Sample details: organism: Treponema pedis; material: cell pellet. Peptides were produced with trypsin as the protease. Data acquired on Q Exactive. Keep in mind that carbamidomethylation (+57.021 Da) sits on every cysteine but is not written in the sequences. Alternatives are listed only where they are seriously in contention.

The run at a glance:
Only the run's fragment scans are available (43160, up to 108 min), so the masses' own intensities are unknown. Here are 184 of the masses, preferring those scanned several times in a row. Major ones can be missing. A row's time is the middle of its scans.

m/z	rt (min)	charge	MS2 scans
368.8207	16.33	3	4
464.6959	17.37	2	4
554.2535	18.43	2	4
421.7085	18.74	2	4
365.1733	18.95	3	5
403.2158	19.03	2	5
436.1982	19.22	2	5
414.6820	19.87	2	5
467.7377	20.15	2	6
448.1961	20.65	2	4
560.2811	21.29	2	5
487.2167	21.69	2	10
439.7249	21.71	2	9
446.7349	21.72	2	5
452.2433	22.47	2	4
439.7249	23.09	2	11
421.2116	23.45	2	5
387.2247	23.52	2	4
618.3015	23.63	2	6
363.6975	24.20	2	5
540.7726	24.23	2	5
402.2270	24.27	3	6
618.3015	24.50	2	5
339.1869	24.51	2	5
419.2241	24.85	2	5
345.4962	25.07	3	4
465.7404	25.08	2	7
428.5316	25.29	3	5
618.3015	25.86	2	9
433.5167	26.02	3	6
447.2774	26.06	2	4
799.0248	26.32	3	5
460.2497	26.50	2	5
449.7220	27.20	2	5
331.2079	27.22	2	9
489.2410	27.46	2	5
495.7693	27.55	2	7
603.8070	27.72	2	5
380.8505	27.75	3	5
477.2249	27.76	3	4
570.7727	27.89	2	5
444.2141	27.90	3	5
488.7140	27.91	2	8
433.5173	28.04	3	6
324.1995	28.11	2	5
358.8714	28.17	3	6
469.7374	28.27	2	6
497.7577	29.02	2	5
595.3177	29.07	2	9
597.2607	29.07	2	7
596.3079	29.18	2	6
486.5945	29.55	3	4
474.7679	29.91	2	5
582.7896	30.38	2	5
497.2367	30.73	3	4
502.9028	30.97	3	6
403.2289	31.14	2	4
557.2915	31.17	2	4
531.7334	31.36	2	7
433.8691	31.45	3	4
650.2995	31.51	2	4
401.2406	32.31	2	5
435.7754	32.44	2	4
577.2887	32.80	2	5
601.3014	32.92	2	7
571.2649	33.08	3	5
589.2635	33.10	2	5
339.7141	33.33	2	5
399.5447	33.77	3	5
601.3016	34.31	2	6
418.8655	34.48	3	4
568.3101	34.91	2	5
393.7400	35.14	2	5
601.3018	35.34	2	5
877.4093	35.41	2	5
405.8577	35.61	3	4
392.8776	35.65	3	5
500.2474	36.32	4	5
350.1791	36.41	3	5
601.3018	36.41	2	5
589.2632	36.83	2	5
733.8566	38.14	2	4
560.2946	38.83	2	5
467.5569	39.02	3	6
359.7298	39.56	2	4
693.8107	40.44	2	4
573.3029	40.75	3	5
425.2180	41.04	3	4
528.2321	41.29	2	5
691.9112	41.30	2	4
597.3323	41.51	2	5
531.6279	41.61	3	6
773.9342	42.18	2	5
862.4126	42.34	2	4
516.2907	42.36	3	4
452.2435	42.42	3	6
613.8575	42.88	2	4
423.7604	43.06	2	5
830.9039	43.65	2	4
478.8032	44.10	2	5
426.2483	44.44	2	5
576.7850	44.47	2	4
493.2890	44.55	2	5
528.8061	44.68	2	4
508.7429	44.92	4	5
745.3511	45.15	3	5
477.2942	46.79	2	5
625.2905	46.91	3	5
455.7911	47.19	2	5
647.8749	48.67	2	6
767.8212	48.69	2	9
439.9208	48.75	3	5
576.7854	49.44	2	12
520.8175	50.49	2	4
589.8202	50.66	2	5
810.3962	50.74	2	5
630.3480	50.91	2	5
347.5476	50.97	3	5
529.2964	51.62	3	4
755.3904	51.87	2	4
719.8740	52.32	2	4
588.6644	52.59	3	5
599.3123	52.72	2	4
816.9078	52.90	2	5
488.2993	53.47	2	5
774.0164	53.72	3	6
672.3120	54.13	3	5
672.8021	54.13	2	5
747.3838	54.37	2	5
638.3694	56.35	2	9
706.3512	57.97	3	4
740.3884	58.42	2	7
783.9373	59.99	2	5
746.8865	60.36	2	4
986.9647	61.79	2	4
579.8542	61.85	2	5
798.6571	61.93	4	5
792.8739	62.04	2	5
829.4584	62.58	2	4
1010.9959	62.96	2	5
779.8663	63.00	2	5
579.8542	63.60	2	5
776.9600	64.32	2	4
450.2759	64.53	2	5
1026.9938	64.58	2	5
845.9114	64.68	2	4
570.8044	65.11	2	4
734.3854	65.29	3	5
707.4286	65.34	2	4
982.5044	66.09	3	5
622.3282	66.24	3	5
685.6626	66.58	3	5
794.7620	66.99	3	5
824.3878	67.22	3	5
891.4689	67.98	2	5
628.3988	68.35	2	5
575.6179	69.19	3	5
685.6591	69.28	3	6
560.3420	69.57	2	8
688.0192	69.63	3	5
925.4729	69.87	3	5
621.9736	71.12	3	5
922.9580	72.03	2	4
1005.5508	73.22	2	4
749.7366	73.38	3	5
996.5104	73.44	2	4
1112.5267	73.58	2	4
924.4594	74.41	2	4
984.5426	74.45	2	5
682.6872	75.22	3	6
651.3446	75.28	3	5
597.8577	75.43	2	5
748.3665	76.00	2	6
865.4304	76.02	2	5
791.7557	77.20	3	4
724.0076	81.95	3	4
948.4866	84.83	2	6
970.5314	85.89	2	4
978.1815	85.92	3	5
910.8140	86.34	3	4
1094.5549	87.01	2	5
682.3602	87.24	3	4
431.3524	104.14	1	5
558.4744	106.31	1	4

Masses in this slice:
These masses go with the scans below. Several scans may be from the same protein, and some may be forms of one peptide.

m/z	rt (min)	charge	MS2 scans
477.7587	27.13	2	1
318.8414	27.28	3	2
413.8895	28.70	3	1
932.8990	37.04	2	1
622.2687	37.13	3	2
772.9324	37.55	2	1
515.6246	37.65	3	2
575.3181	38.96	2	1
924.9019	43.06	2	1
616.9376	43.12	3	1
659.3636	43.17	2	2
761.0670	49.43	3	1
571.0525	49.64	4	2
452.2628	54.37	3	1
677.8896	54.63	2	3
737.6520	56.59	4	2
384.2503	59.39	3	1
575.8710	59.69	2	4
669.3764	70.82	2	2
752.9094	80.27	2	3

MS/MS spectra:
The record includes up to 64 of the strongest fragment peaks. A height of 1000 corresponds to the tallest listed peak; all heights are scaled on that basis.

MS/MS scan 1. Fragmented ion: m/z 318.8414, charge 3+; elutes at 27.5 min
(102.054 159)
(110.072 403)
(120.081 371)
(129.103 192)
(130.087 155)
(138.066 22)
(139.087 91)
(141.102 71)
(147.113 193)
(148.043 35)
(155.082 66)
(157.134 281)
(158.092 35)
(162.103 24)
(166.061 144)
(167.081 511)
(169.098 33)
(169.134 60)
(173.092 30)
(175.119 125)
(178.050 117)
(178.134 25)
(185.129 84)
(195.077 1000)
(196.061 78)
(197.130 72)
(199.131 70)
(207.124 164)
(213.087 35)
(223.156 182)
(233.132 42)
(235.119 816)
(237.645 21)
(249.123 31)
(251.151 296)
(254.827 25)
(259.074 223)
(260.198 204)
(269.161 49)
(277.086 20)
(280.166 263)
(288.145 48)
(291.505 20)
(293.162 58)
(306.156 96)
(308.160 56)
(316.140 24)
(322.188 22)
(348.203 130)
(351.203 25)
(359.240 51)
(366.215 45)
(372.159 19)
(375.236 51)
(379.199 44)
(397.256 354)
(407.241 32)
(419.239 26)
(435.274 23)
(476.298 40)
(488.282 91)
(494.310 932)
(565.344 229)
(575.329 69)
Peaks accounted for: 102.054 -> a1 | 110.072 -> imm H | 129.103 -> y1-18 | 130.087 -> y1-17 | 147.113 -> y1 | 199.131 -> y3^2 | 213.087 -> b2-64 | 259.074 -> b2-18 | 260.198 -> y2 | 277.086 -> b2 | 306.156 -> internal APH | 348.203 -> internal PHL | 372.159 -> b3-18 | 397.256 -> y3 | 419.239 -> internal LAPH | 476.298 -> y4-18 | 494.310 -> y4 | 565.344 -> y5
Peptide call: EM(+15.99)LAPHLK [near certain, 99%]
From: proton-translocating NAD(P)(+) transhydrogenase (TPE_1738, S5ZNP3, Treponema pedis)

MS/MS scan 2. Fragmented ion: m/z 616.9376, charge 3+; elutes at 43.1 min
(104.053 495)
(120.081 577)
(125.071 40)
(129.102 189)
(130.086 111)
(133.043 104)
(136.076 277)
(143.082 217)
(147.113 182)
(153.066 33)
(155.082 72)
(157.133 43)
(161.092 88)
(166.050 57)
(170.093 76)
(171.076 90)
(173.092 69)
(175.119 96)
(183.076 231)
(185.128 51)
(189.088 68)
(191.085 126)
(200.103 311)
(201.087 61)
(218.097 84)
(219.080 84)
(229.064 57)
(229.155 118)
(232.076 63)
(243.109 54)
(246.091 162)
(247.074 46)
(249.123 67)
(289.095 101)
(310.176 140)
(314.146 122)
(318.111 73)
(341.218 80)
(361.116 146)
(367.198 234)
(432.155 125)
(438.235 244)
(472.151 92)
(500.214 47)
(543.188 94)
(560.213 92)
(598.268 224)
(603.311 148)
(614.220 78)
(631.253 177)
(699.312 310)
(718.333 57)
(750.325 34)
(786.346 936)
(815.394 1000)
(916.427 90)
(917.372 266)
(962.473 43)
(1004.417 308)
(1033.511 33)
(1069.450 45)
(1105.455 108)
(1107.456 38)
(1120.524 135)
Peaks accounted for: 104.053 -> imm M | 129.102 -> y1-18 | 130.086 -> y1-17 | 133.043 -> imm C(cam) | 136.076 -> imm Y | 147.113 -> y1 | 157.133 -> internal AL-28 | 161.092 -> internal TS-28 | 171.076 -> internal TS-18 | 183.076 -> b2-17 | 185.128 -> internal AL | 189.088 -> internal TS | 191.085 -> internal SM-28 | 200.103 -> b2 | 218.097 -> internal NM-28 | 219.080 -> internal SM | 232.076 -> internal CA | 243.109 -> internal QN | 246.091 -> internal NM | 247.074 -> internal MD | 289.095 -> internal CAG | 310.176 -> y2 | 314.146 -> b3 | 318.111 -> internal MDA | 361.116 -> internal NMD | 367.198 -> y3 | 432.155 -> internal NMDA | 438.235 -> y4 | 543.188 -> b5-17 | 560.213 -> b5 | 598.268 -> y5 | 614.220 -> b6-17 | 631.253 -> b6 | 699.312 -> y6 | 786.346 -> y7 | 1004.417 -> y9 | 1105.455 -> y10
Peptide call: AQNMDALTSMSTCAGYK [near certain, 99%]
From: proton-translocating NAD(P)(+) transhydrogenase (TPE_1738, S5ZNP3, Treponema pedis)
Probably co-isolated: IGFTPDEEIGR (2+, m/z 617.31): 175.119 -> y1 | 603.311 -> y5 | 718.333 -> y6 | 815.394 -> y7 | 1120.524 -> y10

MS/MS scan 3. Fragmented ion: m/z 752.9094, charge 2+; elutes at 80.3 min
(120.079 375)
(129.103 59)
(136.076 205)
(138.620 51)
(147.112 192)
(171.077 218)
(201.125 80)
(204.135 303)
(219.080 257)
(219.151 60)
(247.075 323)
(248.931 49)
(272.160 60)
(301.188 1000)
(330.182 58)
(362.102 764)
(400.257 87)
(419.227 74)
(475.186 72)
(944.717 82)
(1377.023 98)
Peaks accounted for: 120.079 -> imm F | 129.103 -> y1-18 | 147.112 -> y1 | 201.125 -> internal LS | 204.135 -> y2 | 219.080 -> a2 | 247.075 -> b2 | 272.160 -> internal LSA | 301.188 -> y3 | 362.102 -> b3 | 400.257 -> y4 | 419.227 -> internal FLSA | 475.186 -> b4
Peptide call: DMDIVFLSALVPGK [near certain, 99%]
From: proton-translocating NAD(P)(+) transhydrogenase (TPE_1738, S5ZNP3, Treponema pedis)

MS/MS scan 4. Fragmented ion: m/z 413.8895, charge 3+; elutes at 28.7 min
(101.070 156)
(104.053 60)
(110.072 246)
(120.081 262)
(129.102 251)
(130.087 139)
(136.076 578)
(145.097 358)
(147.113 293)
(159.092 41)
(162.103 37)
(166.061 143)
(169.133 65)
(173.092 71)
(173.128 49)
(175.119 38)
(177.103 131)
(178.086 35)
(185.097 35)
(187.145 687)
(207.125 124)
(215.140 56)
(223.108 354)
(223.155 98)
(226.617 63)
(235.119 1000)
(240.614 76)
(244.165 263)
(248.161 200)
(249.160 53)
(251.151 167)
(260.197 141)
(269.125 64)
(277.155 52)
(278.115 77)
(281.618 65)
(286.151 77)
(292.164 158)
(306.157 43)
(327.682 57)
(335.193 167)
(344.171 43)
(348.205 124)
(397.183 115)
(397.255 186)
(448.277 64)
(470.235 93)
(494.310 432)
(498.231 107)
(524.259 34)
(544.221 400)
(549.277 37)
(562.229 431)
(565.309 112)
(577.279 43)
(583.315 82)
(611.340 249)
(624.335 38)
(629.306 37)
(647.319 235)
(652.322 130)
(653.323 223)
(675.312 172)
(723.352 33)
Relative to scan 1, this peptide measures about 285.14 Da heavier. Shared peaks include that scan's y1, y2, y3 and y4. Shifted by that mass: that scan's b2 to 562.229 (b4 here).
Peaks accounted for: 104.053 -> imm M | 110.072 -> imm H | 129.102 -> y1-18 | 130.087 -> y1-17 | 147.113 -> y1 | 260.197 -> y2 | 269.125 -> b2-17 | 281.618 -> b4^2 | 286.151 -> b2 | 306.157 -> internal APH | 348.205 -> internal PHL | 397.183 -> b3-18 | 397.255 -> y3 | 494.310 -> y4 | 498.231 -> b4-64 | 544.221 -> b4-18 | 562.229 -> b4 | 647.319 -> a5 | 675.312 -> b5
Peptide call: EREM(+15.99)LAPHLK [near certain, 99%]
From: proton-translocating NAD(P)(+) transhydrogenase (TPE_1738, S5ZNP3, Treponema pedis)

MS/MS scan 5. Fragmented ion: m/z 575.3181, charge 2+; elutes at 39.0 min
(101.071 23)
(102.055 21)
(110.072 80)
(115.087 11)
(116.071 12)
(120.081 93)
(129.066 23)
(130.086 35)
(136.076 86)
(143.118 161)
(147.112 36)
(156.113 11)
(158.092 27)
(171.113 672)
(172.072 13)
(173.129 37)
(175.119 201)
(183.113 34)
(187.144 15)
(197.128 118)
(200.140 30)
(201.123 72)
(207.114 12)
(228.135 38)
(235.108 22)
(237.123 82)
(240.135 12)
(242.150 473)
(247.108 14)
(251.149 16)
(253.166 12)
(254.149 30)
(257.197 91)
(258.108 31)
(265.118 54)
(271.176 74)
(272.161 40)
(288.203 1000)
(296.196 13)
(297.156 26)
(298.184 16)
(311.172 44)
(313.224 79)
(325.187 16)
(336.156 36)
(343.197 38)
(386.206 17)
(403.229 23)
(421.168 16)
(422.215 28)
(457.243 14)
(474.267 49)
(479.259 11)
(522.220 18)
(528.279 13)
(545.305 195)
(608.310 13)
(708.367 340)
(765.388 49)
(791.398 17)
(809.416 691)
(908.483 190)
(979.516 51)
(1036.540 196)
Peaks accounted for: 101.071 -> internal GA-28 | 129.066 -> internal GA | 136.076 -> imm Y | 143.118 -> a2 | 158.092 -> y1-17 | 171.113 -> b2 | 173.129 -> internal VT-28 | 175.119 -> y1 | 183.113 -> internal VT-18 | 201.123 -> internal VT | 207.114 -> internal YA-28 | 228.135 -> internal GAV | 235.108 -> internal YA | 237.123 -> internal TY-28 | 242.150 -> b3 | 247.108 -> internal TY-18 | 254.149 -> internal AVT-18 | 258.108 -> internal AAD | 265.118 -> internal TY | 271.176 -> y2-17 | 272.161 -> internal AVT | 288.203 -> y2 | 336.156 -> internal TYA | 386.206 -> y3-17 | 403.229 -> y3 | 421.168 -> internal YAAD | 457.243 -> y4-17 | 474.267 -> y4 | 528.279 -> y5-17 | 545.305 -> y5 | 708.367 -> y6 | 791.398 -> y7-18 | 809.416 -> y7 | 908.483 -> y8 | 979.516 -> y9 | 1036.540 -> y10
Peptide call: LGAVTYAADIR [near certain, 99%]
From: proton-translocating NAD(P)(+) transhydrogenase (TPE_1738, S5ZNP3, Treponema pedis)

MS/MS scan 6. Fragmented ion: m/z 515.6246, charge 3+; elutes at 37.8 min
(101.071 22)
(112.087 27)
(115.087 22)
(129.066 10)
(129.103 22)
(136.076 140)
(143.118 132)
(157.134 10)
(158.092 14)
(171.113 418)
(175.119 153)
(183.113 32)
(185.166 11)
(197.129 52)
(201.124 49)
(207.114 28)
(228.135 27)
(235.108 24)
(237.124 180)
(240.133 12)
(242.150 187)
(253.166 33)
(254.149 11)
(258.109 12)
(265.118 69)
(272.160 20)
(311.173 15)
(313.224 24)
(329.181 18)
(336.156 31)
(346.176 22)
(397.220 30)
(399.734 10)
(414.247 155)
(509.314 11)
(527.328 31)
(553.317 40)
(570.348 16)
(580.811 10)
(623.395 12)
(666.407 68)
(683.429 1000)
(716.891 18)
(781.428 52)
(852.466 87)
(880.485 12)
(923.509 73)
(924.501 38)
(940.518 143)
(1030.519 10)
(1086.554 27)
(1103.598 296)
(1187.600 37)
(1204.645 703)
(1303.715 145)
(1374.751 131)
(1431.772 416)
Relative to scan 5, this peptide measures about 395.23 Da heavier. The peaks in common include scan 5's b2, b3 and y1. Moved by the same mass: scan 5's y2 to 683.429 (y6 here), y6 to 1103.598 (y10 here), y7 to 1204.645 (y11 here), y8 to 1303.715 (y12 here), y9 to 1374.751 (y13 here).
Peaks accounted for: 101.071 -> internal GA-28 | 112.087 -> imm R-17 | 129.066 -> internal GA | 136.076 -> imm Y | 143.118 -> a2 | 158.092 -> y1-17 | 171.113 -> b2 | 175.119 -> y1 | 183.113 -> internal VT-18 | 201.124 -> internal VT | 207.114 -> internal YA-28 | 228.135 -> internal GAV | 235.108 -> internal YA | 237.124 -> internal TY-28 | 240.133 -> internal PAA | 242.150 -> b3 | 254.149 -> internal AVT-18 | 258.109 -> internal AAD | 265.118 -> internal TY | 272.160 -> internal AVT | 329.181 -> internal GAVT | 336.156 -> internal TYA | 397.220 -> y4-17 | 399.734 -> y7^2 | 414.247 -> y4 | 553.317 -> y5-17 | 570.348 -> y5 | 666.407 -> y6-17 | 683.429 -> y6 | 781.428 -> y7-17 | 852.466 -> y8-17 | 923.509 -> y9-17 | 1103.598 -> y10 | 1204.645 -> y11 | 1303.715 -> y12 | 1374.751 -> y13 | 1431.772 -> y14
Peptide call: LGAVTYAADIRPAAR [near certain, 99%]
From: proton-translocating NAD(P)(+) transhydrogenase (TPE_1738, S5ZNP3, Treponema pedis)

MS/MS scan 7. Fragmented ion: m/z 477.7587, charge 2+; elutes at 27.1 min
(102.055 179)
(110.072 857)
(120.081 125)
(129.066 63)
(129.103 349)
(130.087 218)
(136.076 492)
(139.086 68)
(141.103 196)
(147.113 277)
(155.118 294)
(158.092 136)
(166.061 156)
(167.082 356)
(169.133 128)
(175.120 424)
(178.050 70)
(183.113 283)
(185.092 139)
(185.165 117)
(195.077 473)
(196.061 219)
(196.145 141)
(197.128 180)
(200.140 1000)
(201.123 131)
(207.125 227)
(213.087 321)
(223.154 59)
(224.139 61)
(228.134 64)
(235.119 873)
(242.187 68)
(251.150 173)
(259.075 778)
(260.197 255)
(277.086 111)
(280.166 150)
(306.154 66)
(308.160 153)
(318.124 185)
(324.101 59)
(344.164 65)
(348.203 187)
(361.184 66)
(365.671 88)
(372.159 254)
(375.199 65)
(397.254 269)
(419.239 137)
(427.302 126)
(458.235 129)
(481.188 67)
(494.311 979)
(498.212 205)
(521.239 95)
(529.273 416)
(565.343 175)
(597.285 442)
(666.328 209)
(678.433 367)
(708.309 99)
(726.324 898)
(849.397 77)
The same neutral mass as scan 1, at another charge and at about the same time. Shared peaks include that scan's b2, y1, y2, y3, y4 and y5.
Peaks accounted for: 102.055 -> a1 | 110.072 -> imm H | 129.103 -> y1-18 | 130.087 -> y1-17 | 147.113 -> y1 | 213.087 -> b2-64 | 242.187 -> y2-18 | 259.075 -> b2-18 | 260.197 -> y2 | 277.086 -> b2 | 306.154 -> internal APH | 348.203 -> internal PHL | 372.159 -> b3-18 | 397.254 -> y3 | 419.239 -> internal LAPH | 494.311 -> y4 | 565.343 -> y5 | 678.433 -> y6
Peptide call: EM(+15.99)LAPHLK [near certain, 99%]
From: proton-translocating NAD(P)(+) transhydrogenase (TPE_1738, S5ZNP3, Treponema pedis)

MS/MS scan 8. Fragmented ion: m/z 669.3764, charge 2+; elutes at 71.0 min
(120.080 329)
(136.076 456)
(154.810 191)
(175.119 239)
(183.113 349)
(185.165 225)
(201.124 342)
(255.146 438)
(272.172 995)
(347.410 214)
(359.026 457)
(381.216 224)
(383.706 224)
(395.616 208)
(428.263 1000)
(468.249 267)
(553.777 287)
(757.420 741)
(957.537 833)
Peaks accounted for: 175.119 -> y1 | 183.113 -> internal IS-18 | 201.124 -> internal IS | 255.146 -> y2-17 | 272.172 -> y2 | 381.216 -> b4 | 428.263 -> y4 | 468.249 -> b5 | 757.420 -> y7 | 957.537 -> y9
Peptide call: (-17.03)-QGVISLTLDGVPR [near certain, 99%]
From: proton-translocating NAD(P)(+) transhydrogenase (TPE_1738, S5ZNP3, Treponema pedis)

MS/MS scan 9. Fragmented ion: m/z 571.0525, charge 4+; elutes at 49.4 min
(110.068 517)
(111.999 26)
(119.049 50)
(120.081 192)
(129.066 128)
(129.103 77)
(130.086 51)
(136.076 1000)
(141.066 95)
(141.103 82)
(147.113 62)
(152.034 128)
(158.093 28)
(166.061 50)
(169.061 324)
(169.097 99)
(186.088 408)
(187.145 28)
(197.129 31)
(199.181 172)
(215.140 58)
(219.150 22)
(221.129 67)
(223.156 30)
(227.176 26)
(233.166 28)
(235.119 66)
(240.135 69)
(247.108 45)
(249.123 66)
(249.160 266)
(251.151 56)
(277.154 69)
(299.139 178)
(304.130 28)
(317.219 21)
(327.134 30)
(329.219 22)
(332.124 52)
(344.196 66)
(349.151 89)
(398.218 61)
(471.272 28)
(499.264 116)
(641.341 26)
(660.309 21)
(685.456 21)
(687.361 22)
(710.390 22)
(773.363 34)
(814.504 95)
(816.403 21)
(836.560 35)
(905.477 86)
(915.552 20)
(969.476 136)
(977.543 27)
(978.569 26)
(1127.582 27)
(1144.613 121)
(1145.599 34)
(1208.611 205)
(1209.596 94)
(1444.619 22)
Peaks accounted for: 120.081 -> imm F | 129.103 -> y1-18 | 130.086 -> y1-17 | 136.076 -> imm Y | 141.103 -> internal PA-28 | 147.113 -> y1 | 158.093 -> a2 | 169.061 -> b2-17 | 169.097 -> internal PA | 186.088 -> b2 | 187.145 -> internal IT-28 | 197.129 -> internal PV | 199.181 -> internal LI-28 | 215.140 -> internal IT | 221.129 -> internal TF-28 | 223.156 -> internal IH-28 | 227.176 -> internal LI | 235.119 -> internal HP | 240.135 -> internal PAA | 249.123 -> internal TF | 249.160 -> internal YL-28 | 251.151 -> internal IH | 277.154 -> internal YL | 329.219 -> y3-64 | 332.124 -> b3-17 | 349.151 -> b3 | 398.218 -> internal FIH | 499.264 -> internal TFIH | 773.363 -> y6 | 969.476 -> y8 | 1144.613 -> y11-64 | 1208.611 -> y11
Peptide call: GQYLITFIHPAAPVNHEM(+15.99)VK [very likely, 90%]
From: proton-translocating NAD(P)(+) transhydrogenase (TPE_1738, S5ZNP3, Treponema pedis)

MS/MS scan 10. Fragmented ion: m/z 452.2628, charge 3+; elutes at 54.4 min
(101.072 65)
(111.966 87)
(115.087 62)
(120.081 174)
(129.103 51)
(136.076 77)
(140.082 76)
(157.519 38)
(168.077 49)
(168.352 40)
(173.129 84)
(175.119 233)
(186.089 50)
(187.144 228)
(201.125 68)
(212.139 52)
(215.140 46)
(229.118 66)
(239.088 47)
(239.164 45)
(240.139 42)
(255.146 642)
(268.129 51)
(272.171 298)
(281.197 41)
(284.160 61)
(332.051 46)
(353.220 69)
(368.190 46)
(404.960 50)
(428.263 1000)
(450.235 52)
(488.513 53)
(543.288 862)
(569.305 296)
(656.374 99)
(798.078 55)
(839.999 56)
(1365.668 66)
Against scan 8, this peptide measures about 17.03 Da heavier. Shared peaks include scan 8's y1, y2 and y4.
Peaks accounted for: 101.072 -> a1 | 168.077 -> b2-18 | 173.129 -> internal IS-28 | 175.119 -> y1 | 186.089 -> b2 | 187.144 -> internal LT-28 | 201.125 -> internal IS | 215.140 -> internal LT | 229.118 -> internal LD | 255.146 -> y2-17 | 268.129 -> b3-17 | 272.171 -> y2 | 428.263 -> y4 | 543.288 -> y5 | 656.374 -> y6
Peptide call: QGVISLTLDGVPR [near certain, 99%]
From: proton-translocating NAD(P)(+) transhydrogenase (TPE_1738, S5ZNP3, Treponema pedis)

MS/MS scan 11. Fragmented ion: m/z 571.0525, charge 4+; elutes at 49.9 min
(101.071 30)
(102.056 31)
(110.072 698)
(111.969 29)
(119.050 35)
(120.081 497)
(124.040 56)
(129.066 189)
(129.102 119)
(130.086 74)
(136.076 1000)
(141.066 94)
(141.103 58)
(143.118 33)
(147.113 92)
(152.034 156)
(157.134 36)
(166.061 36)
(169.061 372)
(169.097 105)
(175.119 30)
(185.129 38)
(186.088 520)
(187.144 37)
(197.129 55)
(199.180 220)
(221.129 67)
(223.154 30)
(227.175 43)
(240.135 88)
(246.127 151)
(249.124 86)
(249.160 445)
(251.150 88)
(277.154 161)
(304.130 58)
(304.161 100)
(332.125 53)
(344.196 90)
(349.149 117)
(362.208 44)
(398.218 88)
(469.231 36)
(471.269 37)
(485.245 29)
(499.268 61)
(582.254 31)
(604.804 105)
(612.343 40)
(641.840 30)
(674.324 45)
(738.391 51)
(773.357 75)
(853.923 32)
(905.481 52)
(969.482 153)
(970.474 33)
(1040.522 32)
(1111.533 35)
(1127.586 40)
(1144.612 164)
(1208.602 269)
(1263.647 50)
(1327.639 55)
The same precursor as scan 9. The peaks in common include scan 9's b2, b3, y1, y6, y8 and y11.
Peaks accounted for: 101.071 -> imm Q | 102.056 -> imm E | 110.072 -> imm H | 120.081 -> imm F | 129.102 -> y1-18 | 130.086 -> y1-17 | 136.076 -> imm Y | 141.103 -> internal PA-28 | 147.113 -> y1 | 169.061 -> b2-17 | 169.097 -> internal PA | 186.088 -> b2 | 197.129 -> internal PV | 199.180 -> internal LI-28 | 221.129 -> internal TF-28 | 223.154 -> internal IH-28 | 227.175 -> internal LI | 240.135 -> internal PAA | 249.124 -> internal TF | 249.160 -> internal YL-28 | 251.150 -> internal IH | 277.154 -> internal YL | 332.125 -> b3-17 | 344.196 -> internal ITF-18 | 349.149 -> b3 | 362.208 -> internal ITF | 398.218 -> internal FIH | 485.245 -> y8^2 | 499.268 -> internal TFIH | 604.804 -> y11^2 | 612.343 -> b11-18^2 | 773.357 -> y6 | 853.923 -> y15^2 | 905.481 -> y8-64 | 969.482 -> y8 | 1040.522 -> y9 | 1144.612 -> y11-64 | 1208.602 -> y11 | 1327.639 -> y12-18
Peptide call: GQYLITFIHPAAPVNHEM(+15.99)VK [very likely, 90%]
From: proton-translocating NAD(P)(+) transhydrogenase (TPE_1738, S5ZNP3, Treponema pedis)

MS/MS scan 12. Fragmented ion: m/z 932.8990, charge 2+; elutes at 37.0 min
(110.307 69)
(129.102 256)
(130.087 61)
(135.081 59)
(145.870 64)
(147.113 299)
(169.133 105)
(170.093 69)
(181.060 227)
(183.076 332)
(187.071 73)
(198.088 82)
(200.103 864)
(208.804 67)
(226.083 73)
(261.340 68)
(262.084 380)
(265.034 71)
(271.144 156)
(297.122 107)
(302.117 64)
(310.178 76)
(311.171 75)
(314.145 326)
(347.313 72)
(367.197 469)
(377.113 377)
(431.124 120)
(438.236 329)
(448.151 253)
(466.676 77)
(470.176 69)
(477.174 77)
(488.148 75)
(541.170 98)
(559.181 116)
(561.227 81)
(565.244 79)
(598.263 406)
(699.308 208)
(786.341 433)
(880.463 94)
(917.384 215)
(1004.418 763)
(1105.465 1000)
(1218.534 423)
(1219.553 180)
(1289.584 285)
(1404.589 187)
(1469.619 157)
Against scan 2, the neutral mass is about 15.99 Da heavier. Recurring here: scan 2's y2, y3, y4, y5, y6, y7, y9 and y10.
Peaks accounted for: 129.102 -> y1-18 | 130.087 -> y1-17 | 147.113 -> y1 | 183.076 -> b2-17 | 187.071 -> internal DA | 200.103 -> b2 | 262.084 -> internal NM(+15.99) | 297.122 -> b3-17 | 310.178 -> y2 | 314.145 -> b3 | 367.197 -> y3 | 377.113 -> internal NM(+15.99)D | 438.236 -> y4 | 448.151 -> internal NM(+15.99)DA | 559.181 -> b5-17 | 598.263 -> y5 | 699.308 -> y6 | 786.341 -> y7 | 917.384 -> y8 | 1004.418 -> y9 | 1105.465 -> y10 | 1218.534 -> y11 | 1289.584 -> y12
Peptide call: AQNM(+15.99)DALTSMSTCAGYK [near certain, 99%]
From: proton-translocating NAD(P)(+) transhydrogenase (TPE_1738, S5ZNP3, Treponema pedis)

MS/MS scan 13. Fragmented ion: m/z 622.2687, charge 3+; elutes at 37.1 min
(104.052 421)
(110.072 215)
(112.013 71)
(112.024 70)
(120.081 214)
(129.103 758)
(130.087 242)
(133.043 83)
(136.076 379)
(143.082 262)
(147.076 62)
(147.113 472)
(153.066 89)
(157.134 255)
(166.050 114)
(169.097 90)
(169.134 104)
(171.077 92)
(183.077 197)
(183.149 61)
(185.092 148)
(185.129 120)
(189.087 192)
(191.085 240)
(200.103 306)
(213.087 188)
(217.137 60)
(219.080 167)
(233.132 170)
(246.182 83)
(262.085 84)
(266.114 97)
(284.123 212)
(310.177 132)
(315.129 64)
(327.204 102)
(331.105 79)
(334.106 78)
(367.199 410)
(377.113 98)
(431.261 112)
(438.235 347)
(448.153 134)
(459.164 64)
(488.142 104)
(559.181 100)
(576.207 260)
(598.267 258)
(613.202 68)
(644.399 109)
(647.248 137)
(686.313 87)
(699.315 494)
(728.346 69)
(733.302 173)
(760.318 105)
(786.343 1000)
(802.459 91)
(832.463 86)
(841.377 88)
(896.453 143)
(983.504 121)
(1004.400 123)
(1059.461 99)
The same neutral mass as scan 12, in a different charge state and at about the same time. Recurring here: that scan's b2, y1, y2, y3, y4, y5, y6 and y7.
Peaks accounted for: 104.052 -> imm M | 129.103 -> y1-18 | 130.087 -> y1-17 | 133.043 -> imm C(cam) | 136.076 -> imm Y | 147.076 -> y2-17^2 | 147.113 -> y1 | 157.134 -> internal AL-28 | 171.077 -> internal TS-18 | 183.077 -> b2-17 | 185.129 -> internal AL | 189.087 -> internal TS | 191.085 -> internal SM-28 | 200.103 -> b2 | 219.080 -> internal SM | 262.085 -> internal NM(+15.99) | 310.177 -> y2 | 334.106 -> internal M(+15.99)DA | 367.199 -> y3 | 377.113 -> internal NM(+15.99)D | 438.235 -> y4 | 448.153 -> internal NM(+15.99)DA | 559.181 -> b5-17 | 576.207 -> b5 | 598.267 -> y5 | 647.248 -> b6 | 699.315 -> y6 | 760.318 -> b7 | 786.343 -> y7
Peptide call: AQNM(+15.99)DALTSMSTCAGYK [near certain, 99%]
From: proton-translocating NAD(P)(+) transhydrogenase (TPE_1738, S5ZNP3, Treponema pedis)

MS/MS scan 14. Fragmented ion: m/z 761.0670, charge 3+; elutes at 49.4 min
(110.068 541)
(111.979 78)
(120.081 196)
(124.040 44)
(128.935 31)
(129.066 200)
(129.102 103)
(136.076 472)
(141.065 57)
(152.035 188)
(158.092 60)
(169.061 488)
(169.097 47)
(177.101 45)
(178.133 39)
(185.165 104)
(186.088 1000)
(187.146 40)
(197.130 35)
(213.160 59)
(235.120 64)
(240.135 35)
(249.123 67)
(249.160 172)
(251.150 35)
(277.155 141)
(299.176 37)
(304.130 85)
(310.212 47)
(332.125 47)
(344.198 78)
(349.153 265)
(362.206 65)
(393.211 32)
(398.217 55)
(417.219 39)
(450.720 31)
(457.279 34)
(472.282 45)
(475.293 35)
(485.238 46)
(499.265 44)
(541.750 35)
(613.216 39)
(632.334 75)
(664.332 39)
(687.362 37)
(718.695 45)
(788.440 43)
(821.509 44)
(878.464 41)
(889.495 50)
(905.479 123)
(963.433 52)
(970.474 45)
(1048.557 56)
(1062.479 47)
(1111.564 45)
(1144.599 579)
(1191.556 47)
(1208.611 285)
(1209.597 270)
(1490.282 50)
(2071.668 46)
Same neutral mass as scan 9, in a different charge state and at about the same time. Shared peaks include scan 9's b2, b3 and y11.
Peaks accounted for: 120.081 -> imm F | 129.102 -> y1-18 | 136.076 -> imm Y | 158.092 -> a2 | 169.061 -> b2-17 | 169.097 -> internal PA | 186.088 -> b2 | 197.130 -> internal PV | 235.120 -> internal HP | 240.135 -> internal PAA | 249.123 -> internal TF | 249.160 -> internal YL-28 | 251.150 -> internal IH | 277.155 -> internal YL | 332.125 -> b3-17 | 344.198 -> internal ITF-18 | 349.153 -> b3 | 362.206 -> internal ITF | 393.211 -> y3 | 398.217 -> internal FIH | 475.293 -> internal LITF | 485.238 -> y8^2 | 499.265 -> internal TFIH | 664.332 -> y12-18^2 | 1048.557 -> y18^2 | 1111.564 -> y10 | 1208.611 -> y11
Peptide call: GQYLITFIHPAAPVNHEM(+15.99)VK [very likely, 90%]
From: proton-translocating NAD(P)(+) transhydrogenase (TPE_1738, S5ZNP3, Treponema pedis)

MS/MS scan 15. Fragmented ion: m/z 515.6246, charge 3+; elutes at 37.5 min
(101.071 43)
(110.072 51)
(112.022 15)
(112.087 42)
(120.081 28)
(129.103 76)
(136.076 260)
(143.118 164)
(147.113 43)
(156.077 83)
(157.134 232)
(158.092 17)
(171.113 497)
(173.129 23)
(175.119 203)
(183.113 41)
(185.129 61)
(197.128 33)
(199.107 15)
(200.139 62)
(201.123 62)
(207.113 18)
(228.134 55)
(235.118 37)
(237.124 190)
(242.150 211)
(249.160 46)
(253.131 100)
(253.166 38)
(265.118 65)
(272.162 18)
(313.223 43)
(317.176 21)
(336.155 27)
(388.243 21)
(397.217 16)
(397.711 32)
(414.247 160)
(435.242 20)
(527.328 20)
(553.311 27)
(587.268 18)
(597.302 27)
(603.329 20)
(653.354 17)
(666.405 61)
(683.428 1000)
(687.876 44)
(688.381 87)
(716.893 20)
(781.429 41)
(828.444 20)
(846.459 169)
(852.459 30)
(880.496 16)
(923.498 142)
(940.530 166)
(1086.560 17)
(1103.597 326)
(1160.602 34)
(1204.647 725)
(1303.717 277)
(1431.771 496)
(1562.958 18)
The same precursor as scan 6 and at about the same time. The peaks in common include that scan's b3, y1, y4, y6, y10, y11, y12 and y14.
Peaks accounted for: 112.087 -> imm R-17 | 136.076 -> imm Y | 143.118 -> a2 | 158.092 -> y1-17 | 171.113 -> b2 | 173.129 -> internal VT-28 | 175.119 -> y1 | 183.113 -> internal VT-18 | 201.123 -> internal VT | 228.134 -> internal GAV | 237.124 -> internal TY-28 | 242.150 -> b3 | 265.118 -> internal TY | 272.162 -> internal AVT | 336.155 -> internal TYA | 397.217 -> y4-17 | 414.247 -> y4 | 435.242 -> y12^3 | 666.405 -> y6-17 | 683.428 -> y6 | 687.876 -> y13^2 | 781.429 -> y7-17 | 923.498 -> y9-17 | 940.530 -> y9 | 1086.560 -> y10-17 | 1103.597 -> y10 | 1204.647 -> y11 | 1303.717 -> y12 | 1431.771 -> y14
Peptide call: LGAVTYAADIRPAAR [near certain, 99%]
From: proton-translocating NAD(P)(+) transhydrogenase (TPE_1738, S5ZNP3, Treponema pedis)

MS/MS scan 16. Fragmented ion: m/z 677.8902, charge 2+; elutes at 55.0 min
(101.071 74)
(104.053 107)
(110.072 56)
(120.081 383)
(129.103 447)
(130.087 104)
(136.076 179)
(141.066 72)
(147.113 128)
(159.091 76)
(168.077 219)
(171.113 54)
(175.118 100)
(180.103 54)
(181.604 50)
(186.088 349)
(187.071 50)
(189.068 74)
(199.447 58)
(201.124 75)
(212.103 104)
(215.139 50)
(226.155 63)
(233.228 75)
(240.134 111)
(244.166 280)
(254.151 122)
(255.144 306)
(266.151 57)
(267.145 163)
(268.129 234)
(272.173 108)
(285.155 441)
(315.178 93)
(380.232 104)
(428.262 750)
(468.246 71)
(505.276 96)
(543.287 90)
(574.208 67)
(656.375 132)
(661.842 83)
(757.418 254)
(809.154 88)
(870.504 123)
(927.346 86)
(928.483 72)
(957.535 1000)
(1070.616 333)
Same neutral mass as scan 10, at another charge. The peaks in common include that scan's b2, y1, y2, y4, y5 and y6.
Peaks accounted for: 101.071 -> a1 | 168.077 -> b2-18 | 175.118 -> y1 | 186.088 -> b2 | 201.124 -> internal IS | 215.139 -> internal LT | 254.151 -> internal GVP | 255.144 -> y2-17 | 267.145 -> b3-18 | 268.129 -> b3-17 | 272.173 -> y2 | 285.155 -> b3 | 380.232 -> b4-18 | 428.262 -> y4 | 468.246 -> b5-17 | 543.287 -> y5 | 656.375 -> y6 | 757.418 -> y7 | 870.504 -> y8 | 957.535 -> y9 | 1070.616 -> y10
Peptide call: QGVISLTLDGVPR [near certain, 99%]
From: proton-translocating NAD(P)(+) transhydrogenase (TPE_1738, S5ZNP3, Treponema pedis)

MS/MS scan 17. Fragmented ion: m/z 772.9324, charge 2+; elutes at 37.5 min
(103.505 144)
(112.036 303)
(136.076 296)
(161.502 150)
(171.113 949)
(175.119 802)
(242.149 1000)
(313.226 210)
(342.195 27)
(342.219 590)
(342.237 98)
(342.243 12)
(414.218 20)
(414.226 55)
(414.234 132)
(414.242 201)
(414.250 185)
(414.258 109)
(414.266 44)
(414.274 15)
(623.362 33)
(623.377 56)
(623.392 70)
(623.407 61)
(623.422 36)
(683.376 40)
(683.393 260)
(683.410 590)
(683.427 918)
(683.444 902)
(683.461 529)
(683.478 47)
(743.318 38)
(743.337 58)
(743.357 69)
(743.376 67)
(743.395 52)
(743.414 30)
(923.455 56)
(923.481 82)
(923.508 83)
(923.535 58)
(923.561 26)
Same neutral mass as scan 6, in a different charge state and at about the same time. Shared peaks include scan 6's b2, b3, y1, y4 and y6.
Peaks accounted for: 136.076 -> imm Y | 171.113 -> b2 | 175.119 -> y1 | 242.149 -> b3 | 414.242 -> y4 | 683.427 -> y6 | 923.508 -> y9-17
Peptide call: LGAVTYAADIRPAAR [very likely, 90%]
From: proton-translocating NAD(P)(+) transhydrogenase (TPE_1738, S5ZNP3, Treponema pedis)

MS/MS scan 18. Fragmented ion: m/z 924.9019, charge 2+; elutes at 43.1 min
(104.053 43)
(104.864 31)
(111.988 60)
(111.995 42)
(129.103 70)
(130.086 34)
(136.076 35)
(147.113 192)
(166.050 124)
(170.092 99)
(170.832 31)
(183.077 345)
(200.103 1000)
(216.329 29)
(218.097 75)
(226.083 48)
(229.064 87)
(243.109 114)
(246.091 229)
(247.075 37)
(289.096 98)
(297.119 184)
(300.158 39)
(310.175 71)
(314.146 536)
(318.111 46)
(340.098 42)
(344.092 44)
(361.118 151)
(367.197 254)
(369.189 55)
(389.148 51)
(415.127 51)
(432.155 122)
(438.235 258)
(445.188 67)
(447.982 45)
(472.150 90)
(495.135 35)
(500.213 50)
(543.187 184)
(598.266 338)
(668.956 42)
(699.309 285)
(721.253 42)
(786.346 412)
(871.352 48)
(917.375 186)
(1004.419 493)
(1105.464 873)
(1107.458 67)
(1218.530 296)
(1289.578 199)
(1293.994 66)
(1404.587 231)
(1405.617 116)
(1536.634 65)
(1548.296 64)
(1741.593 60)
The same neutral mass as scan 2, at another charge and at about the same time. The peaks in common include that scan's y2, y3, y4, y5, y6, y7, y9 and y10.
Peaks accounted for: 104.053 -> imm M | 129.103 -> y1-18 | 130.086 -> y1-17 | 136.076 -> imm Y | 147.113 -> y1 | 183.077 -> b2-17 | 200.103 -> b2 | 218.097 -> internal NM-28 | 243.109 -> internal QN | 246.091 -> internal NM | 247.075 -> internal MD | 289.096 -> internal CAG | 297.119 -> b3-17 | 300.158 -> internal DAL | 310.175 -> y2 | 314.146 -> b3 | 318.111 -> internal MDA | 361.118 -> internal NMD | 367.197 -> y3 | 432.155 -> internal NMDA | 438.235 -> y4 | 445.188 -> b4 | 543.187 -> b5-17 | 598.266 -> y5 | 699.309 -> y6 | 786.346 -> y7 | 917.375 -> y8 | 1004.419 -> y9 | 1105.464 -> y10 | 1289.578 -> y12
Peptide call: AQNMDALTSMSTCAGYK [near certain, 99%]
From: proton-translocating NAD(P)(+) transhydrogenase (TPE_1738, S5ZNP3, Treponema pedis)

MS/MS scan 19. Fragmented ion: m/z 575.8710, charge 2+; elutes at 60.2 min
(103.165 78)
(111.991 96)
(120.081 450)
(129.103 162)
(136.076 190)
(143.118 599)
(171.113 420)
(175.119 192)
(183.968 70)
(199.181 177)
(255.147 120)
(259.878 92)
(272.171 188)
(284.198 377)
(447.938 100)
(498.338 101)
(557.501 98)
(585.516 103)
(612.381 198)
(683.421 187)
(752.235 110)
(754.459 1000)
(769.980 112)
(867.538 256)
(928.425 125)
Peaks accounted for: 143.118 -> a2 | 171.113 -> b2 | 175.119 -> y1 | 255.147 -> y2-17 | 272.171 -> y2 | 284.198 -> b3 | 498.338 -> y4 | 612.381 -> y5 | 683.421 -> y6 | 754.459 -> y7 | 867.538 -> y8
Peptide call: GILIAANLLPR [near certain, 99%]
From: proton-translocating NAD(P)(+) transhydrogenase (TPE_1738, S5ZNP3, Treponema pedis)

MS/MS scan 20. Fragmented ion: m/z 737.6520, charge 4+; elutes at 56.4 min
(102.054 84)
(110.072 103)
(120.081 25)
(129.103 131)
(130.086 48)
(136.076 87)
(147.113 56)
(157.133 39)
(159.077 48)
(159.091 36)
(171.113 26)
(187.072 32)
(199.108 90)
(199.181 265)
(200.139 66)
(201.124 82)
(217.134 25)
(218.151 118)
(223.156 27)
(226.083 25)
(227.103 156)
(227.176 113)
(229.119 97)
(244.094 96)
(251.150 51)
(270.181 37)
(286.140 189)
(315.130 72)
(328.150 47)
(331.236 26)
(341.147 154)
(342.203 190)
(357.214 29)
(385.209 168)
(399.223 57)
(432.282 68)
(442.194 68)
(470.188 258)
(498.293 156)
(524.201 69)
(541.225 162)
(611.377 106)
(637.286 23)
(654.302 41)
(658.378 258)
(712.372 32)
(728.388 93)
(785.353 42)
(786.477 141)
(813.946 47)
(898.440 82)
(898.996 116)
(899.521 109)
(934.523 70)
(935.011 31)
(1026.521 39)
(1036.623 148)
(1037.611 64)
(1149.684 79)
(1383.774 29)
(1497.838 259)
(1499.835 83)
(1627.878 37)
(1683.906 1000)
Peaks accounted for: 102.054 -> imm E | 110.072 -> imm H | 129.103 -> y1-18 | 130.086 -> y1-17 | 136.076 -> imm Y | 147.113 -> y1 | 159.077 -> internal GE-28 | 171.113 -> internal LG | 187.072 -> internal GE | 199.108 -> internal PE-28 | 199.181 -> a2 | 200.139 -> y2-18 | 201.124 -> y2-17 | 218.151 -> y2 | 223.156 -> internal LH-28 | 226.083 -> internal EN-18 | 227.103 -> internal PE | 227.176 -> b2 | 229.119 -> internal ID | 244.094 -> internal EN | 251.150 -> internal LH | 270.181 -> internal LGV | 286.140 -> internal DLG | 315.130 -> internal NEA | 328.150 -> internal PET | 331.236 -> y3 | 341.147 -> internal PEN | 342.203 -> b3 | 385.209 -> internal DLGV | 399.223 -> internal IDLG | 432.282 -> y4 | 470.188 -> internal PENE | 541.225 -> internal PENEA | 611.377 -> b6 | 658.378 -> y6 | 786.477 -> y7 | 813.946 -> y15^2 | 898.996 -> y17^2 | 934.523 -> y18^2 | 1036.623 -> y9 | 1149.684 -> y10 | 1497.838 -> y14 | 1683.906 -> y16
Peptide call: IIDLGVPENEAIGEGGYALHLKPETLAK [near certain, 99%]
From: proton-translocating NAD(P)(+) transhydrogenase (TPE_1738, S5ZNP3, Treponema pedis)

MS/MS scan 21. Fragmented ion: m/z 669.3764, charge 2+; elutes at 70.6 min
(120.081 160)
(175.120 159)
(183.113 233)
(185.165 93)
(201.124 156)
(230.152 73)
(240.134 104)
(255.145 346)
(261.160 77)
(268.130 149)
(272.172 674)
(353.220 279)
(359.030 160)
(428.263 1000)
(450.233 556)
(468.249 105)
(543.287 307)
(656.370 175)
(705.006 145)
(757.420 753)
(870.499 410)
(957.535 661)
Same precursor as scan 8 and at about the same time. Recurring here: scan 8's b5, y1, y2, y4, y7 and y9.
Peaks accounted for: 175.120 -> y1 | 183.113 -> internal IS-18 | 201.124 -> internal IS | 240.134 -> a3 | 255.145 -> y2-17 | 268.130 -> b3 | 272.172 -> y2 | 428.263 -> y4 | 450.233 -> b5-18 | 468.249 -> b5 | 543.287 -> y5 | 656.370 -> y6 | 757.420 -> y7 | 870.499 -> y8 | 957.535 -> y9
Peptide call: (-17.03)-QGVISLTLDGVPR [near certain, 99%]
From: proton-translocating NAD(P)(+) transhydrogenase (TPE_1738, S5ZNP3, Treponema pedis)

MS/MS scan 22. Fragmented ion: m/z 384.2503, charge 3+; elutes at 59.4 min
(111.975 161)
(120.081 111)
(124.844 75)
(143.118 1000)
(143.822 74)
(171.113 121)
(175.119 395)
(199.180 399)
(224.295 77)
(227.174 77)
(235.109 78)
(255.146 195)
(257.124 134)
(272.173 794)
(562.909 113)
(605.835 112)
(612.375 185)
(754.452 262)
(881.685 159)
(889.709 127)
Same neutral mass as scan 19, in a different charge state. Recurring here: that scan's b2, y1, y2, y5 and y7.
Peaks accounted for: 143.118 -> a2 | 171.113 -> b2 | 175.119 -> y1 | 199.180 -> internal IL-28 | 227.174 -> internal IL | 255.146 -> y2-17 | 257.124 -> internal AAN | 272.173 -> y2 | 612.375 -> y5 | 754.452 -> y7
Peptide call: GILIAANLLPR [near certain, 98%]
From: proton-translocating NAD(P)(+) transhydrogenase (TPE_1738, S5ZNP3, Treponema pedis)

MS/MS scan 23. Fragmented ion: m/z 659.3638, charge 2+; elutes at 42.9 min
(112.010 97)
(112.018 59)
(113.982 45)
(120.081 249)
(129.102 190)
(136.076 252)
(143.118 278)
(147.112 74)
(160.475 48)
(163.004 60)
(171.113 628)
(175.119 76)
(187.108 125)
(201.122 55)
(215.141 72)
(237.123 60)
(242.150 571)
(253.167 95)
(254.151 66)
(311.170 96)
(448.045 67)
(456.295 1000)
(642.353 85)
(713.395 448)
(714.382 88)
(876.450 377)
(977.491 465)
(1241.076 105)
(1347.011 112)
Compared with scan 5, this peptide measures about 168.09 Da heavier. Shared peaks include scan 5's b2 and b3. Moved by the same mass: that scan's y2 to 456.295 (y4 here), y4 to 642.353 (y6 here), y5 to 713.395 (y7 here), y6 to 876.450 (y8 here), y7 to 977.491 (y9 here).
Peaks accounted for: 136.076 -> imm Y | 143.118 -> a2 | 171.113 -> b2 | 187.108 -> y2 | 201.122 -> internal VT | 242.150 -> b3 | 456.295 -> y4 | 642.353 -> y6 | 713.395 -> y7 | 876.450 -> y8 | 977.491 -> y9
Peptide call: LGAVTYAADIRPA [near certain, 99%]
From: proton-translocating NAD(P)(+) transhydrogenase (TPE_1738, S5ZNP3, Treponema pedis)

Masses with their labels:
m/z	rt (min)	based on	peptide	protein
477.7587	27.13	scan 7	EM(+15.99)LAPHLK	proton-translocating NAD(P)(+) transhydrogenase (S5ZNP3)
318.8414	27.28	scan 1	EM(+15.99)LAPHLK	proton-translocating NAD(P)(+) transhydrogenase (S5ZNP3)
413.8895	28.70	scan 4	EREM(+15.99)LAPHLK	proton-translocating NAD(P)(+) transhydrogenase (S5ZNP3)
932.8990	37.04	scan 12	AQNM(+15.99)DALTSMSTCAGYK	proton-translocating NAD(P)(+) transhydrogenase (S5ZNP3)
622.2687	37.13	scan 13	AQNM(+15.99)DALTSMSTCAGYK	proton-translocating NAD(P)(+) transhydrogenase (S5ZNP3)
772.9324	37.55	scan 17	LGAVTYAADIRPAAR	proton-translocating NAD(P)(+) transhydrogenase (S5ZNP3)
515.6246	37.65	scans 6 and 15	LGAVTYAADIRPAAR	proton-translocating NAD(P)(+) transhydrogenase (S5ZNP3)
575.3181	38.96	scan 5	LGAVTYAADIR	proton-translocating NAD(P)(+) transhydrogenase (S5ZNP3)
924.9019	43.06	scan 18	AQNMDALTSMSTCAGYK	proton-translocating NAD(P)(+) transhydrogenase (S5ZNP3)
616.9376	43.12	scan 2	AQNMDALTSMSTCAGYK	proton-translocating NAD(P)(+) transhydrogenase (S5ZNP3)
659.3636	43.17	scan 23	LGAVTYAADIRPA	proton-translocating NAD(P)(+) transhydrogenase (S5ZNP3)
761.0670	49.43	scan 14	GQYLITFIHPAAPVNHEM(+15.99)VK	proton-translocating NAD(P)(+) transhydrogenase (S5ZNP3)
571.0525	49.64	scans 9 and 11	GQYLITFIHPAAPVNHEM(+15.99)VK	proton-translocating NAD(P)(+) transhydrogenase (S5ZNP3)
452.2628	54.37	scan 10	QGVISLTLDGVPR	proton-translocating NAD(P)(+) transhydrogenase (S5ZNP3)
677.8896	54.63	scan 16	QGVISLTLDGVPR	proton-translocating NAD(P)(+) transhydrogenase (S5ZNP3)
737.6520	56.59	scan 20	IIDLGVPENEAIGEGGYALHLKPETLAK	proton-translocating NAD(P)(+) transhydrogenase (S5ZNP3)
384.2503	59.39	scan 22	GILIAANLLPR	proton-translocating NAD(P)(+) transhydrogenase (S5ZNP3)
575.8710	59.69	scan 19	GILIAANLLPR	proton-translocating NAD(P)(+) transhydrogenase (S5ZNP3)
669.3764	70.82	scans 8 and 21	(-17.03)-QGVISLTLDGVPR	proton-translocating NAD(P)(+) transhydrogenase (S5ZNP3)
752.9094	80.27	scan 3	DMDIVFLSALVPGK	proton-translocating NAD(P)(+) transhydrogenase (S5ZNP3)

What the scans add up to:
- Scans 1, 2, 3, 4, 5, 6, 7, 8, 9, 10, 11, 12, 13, 14, 15, 16, 17, 18, 19, 20, 21, 22 and 23: 11 peptides of proton-translocating NAD(P)(+) transhydrogenase (TPE_1738, S5ZNP3, Treponema pedis). These scans cover residues 85-104, 109-121, 125-152, 188-202 and 212-263 of its 376 residues.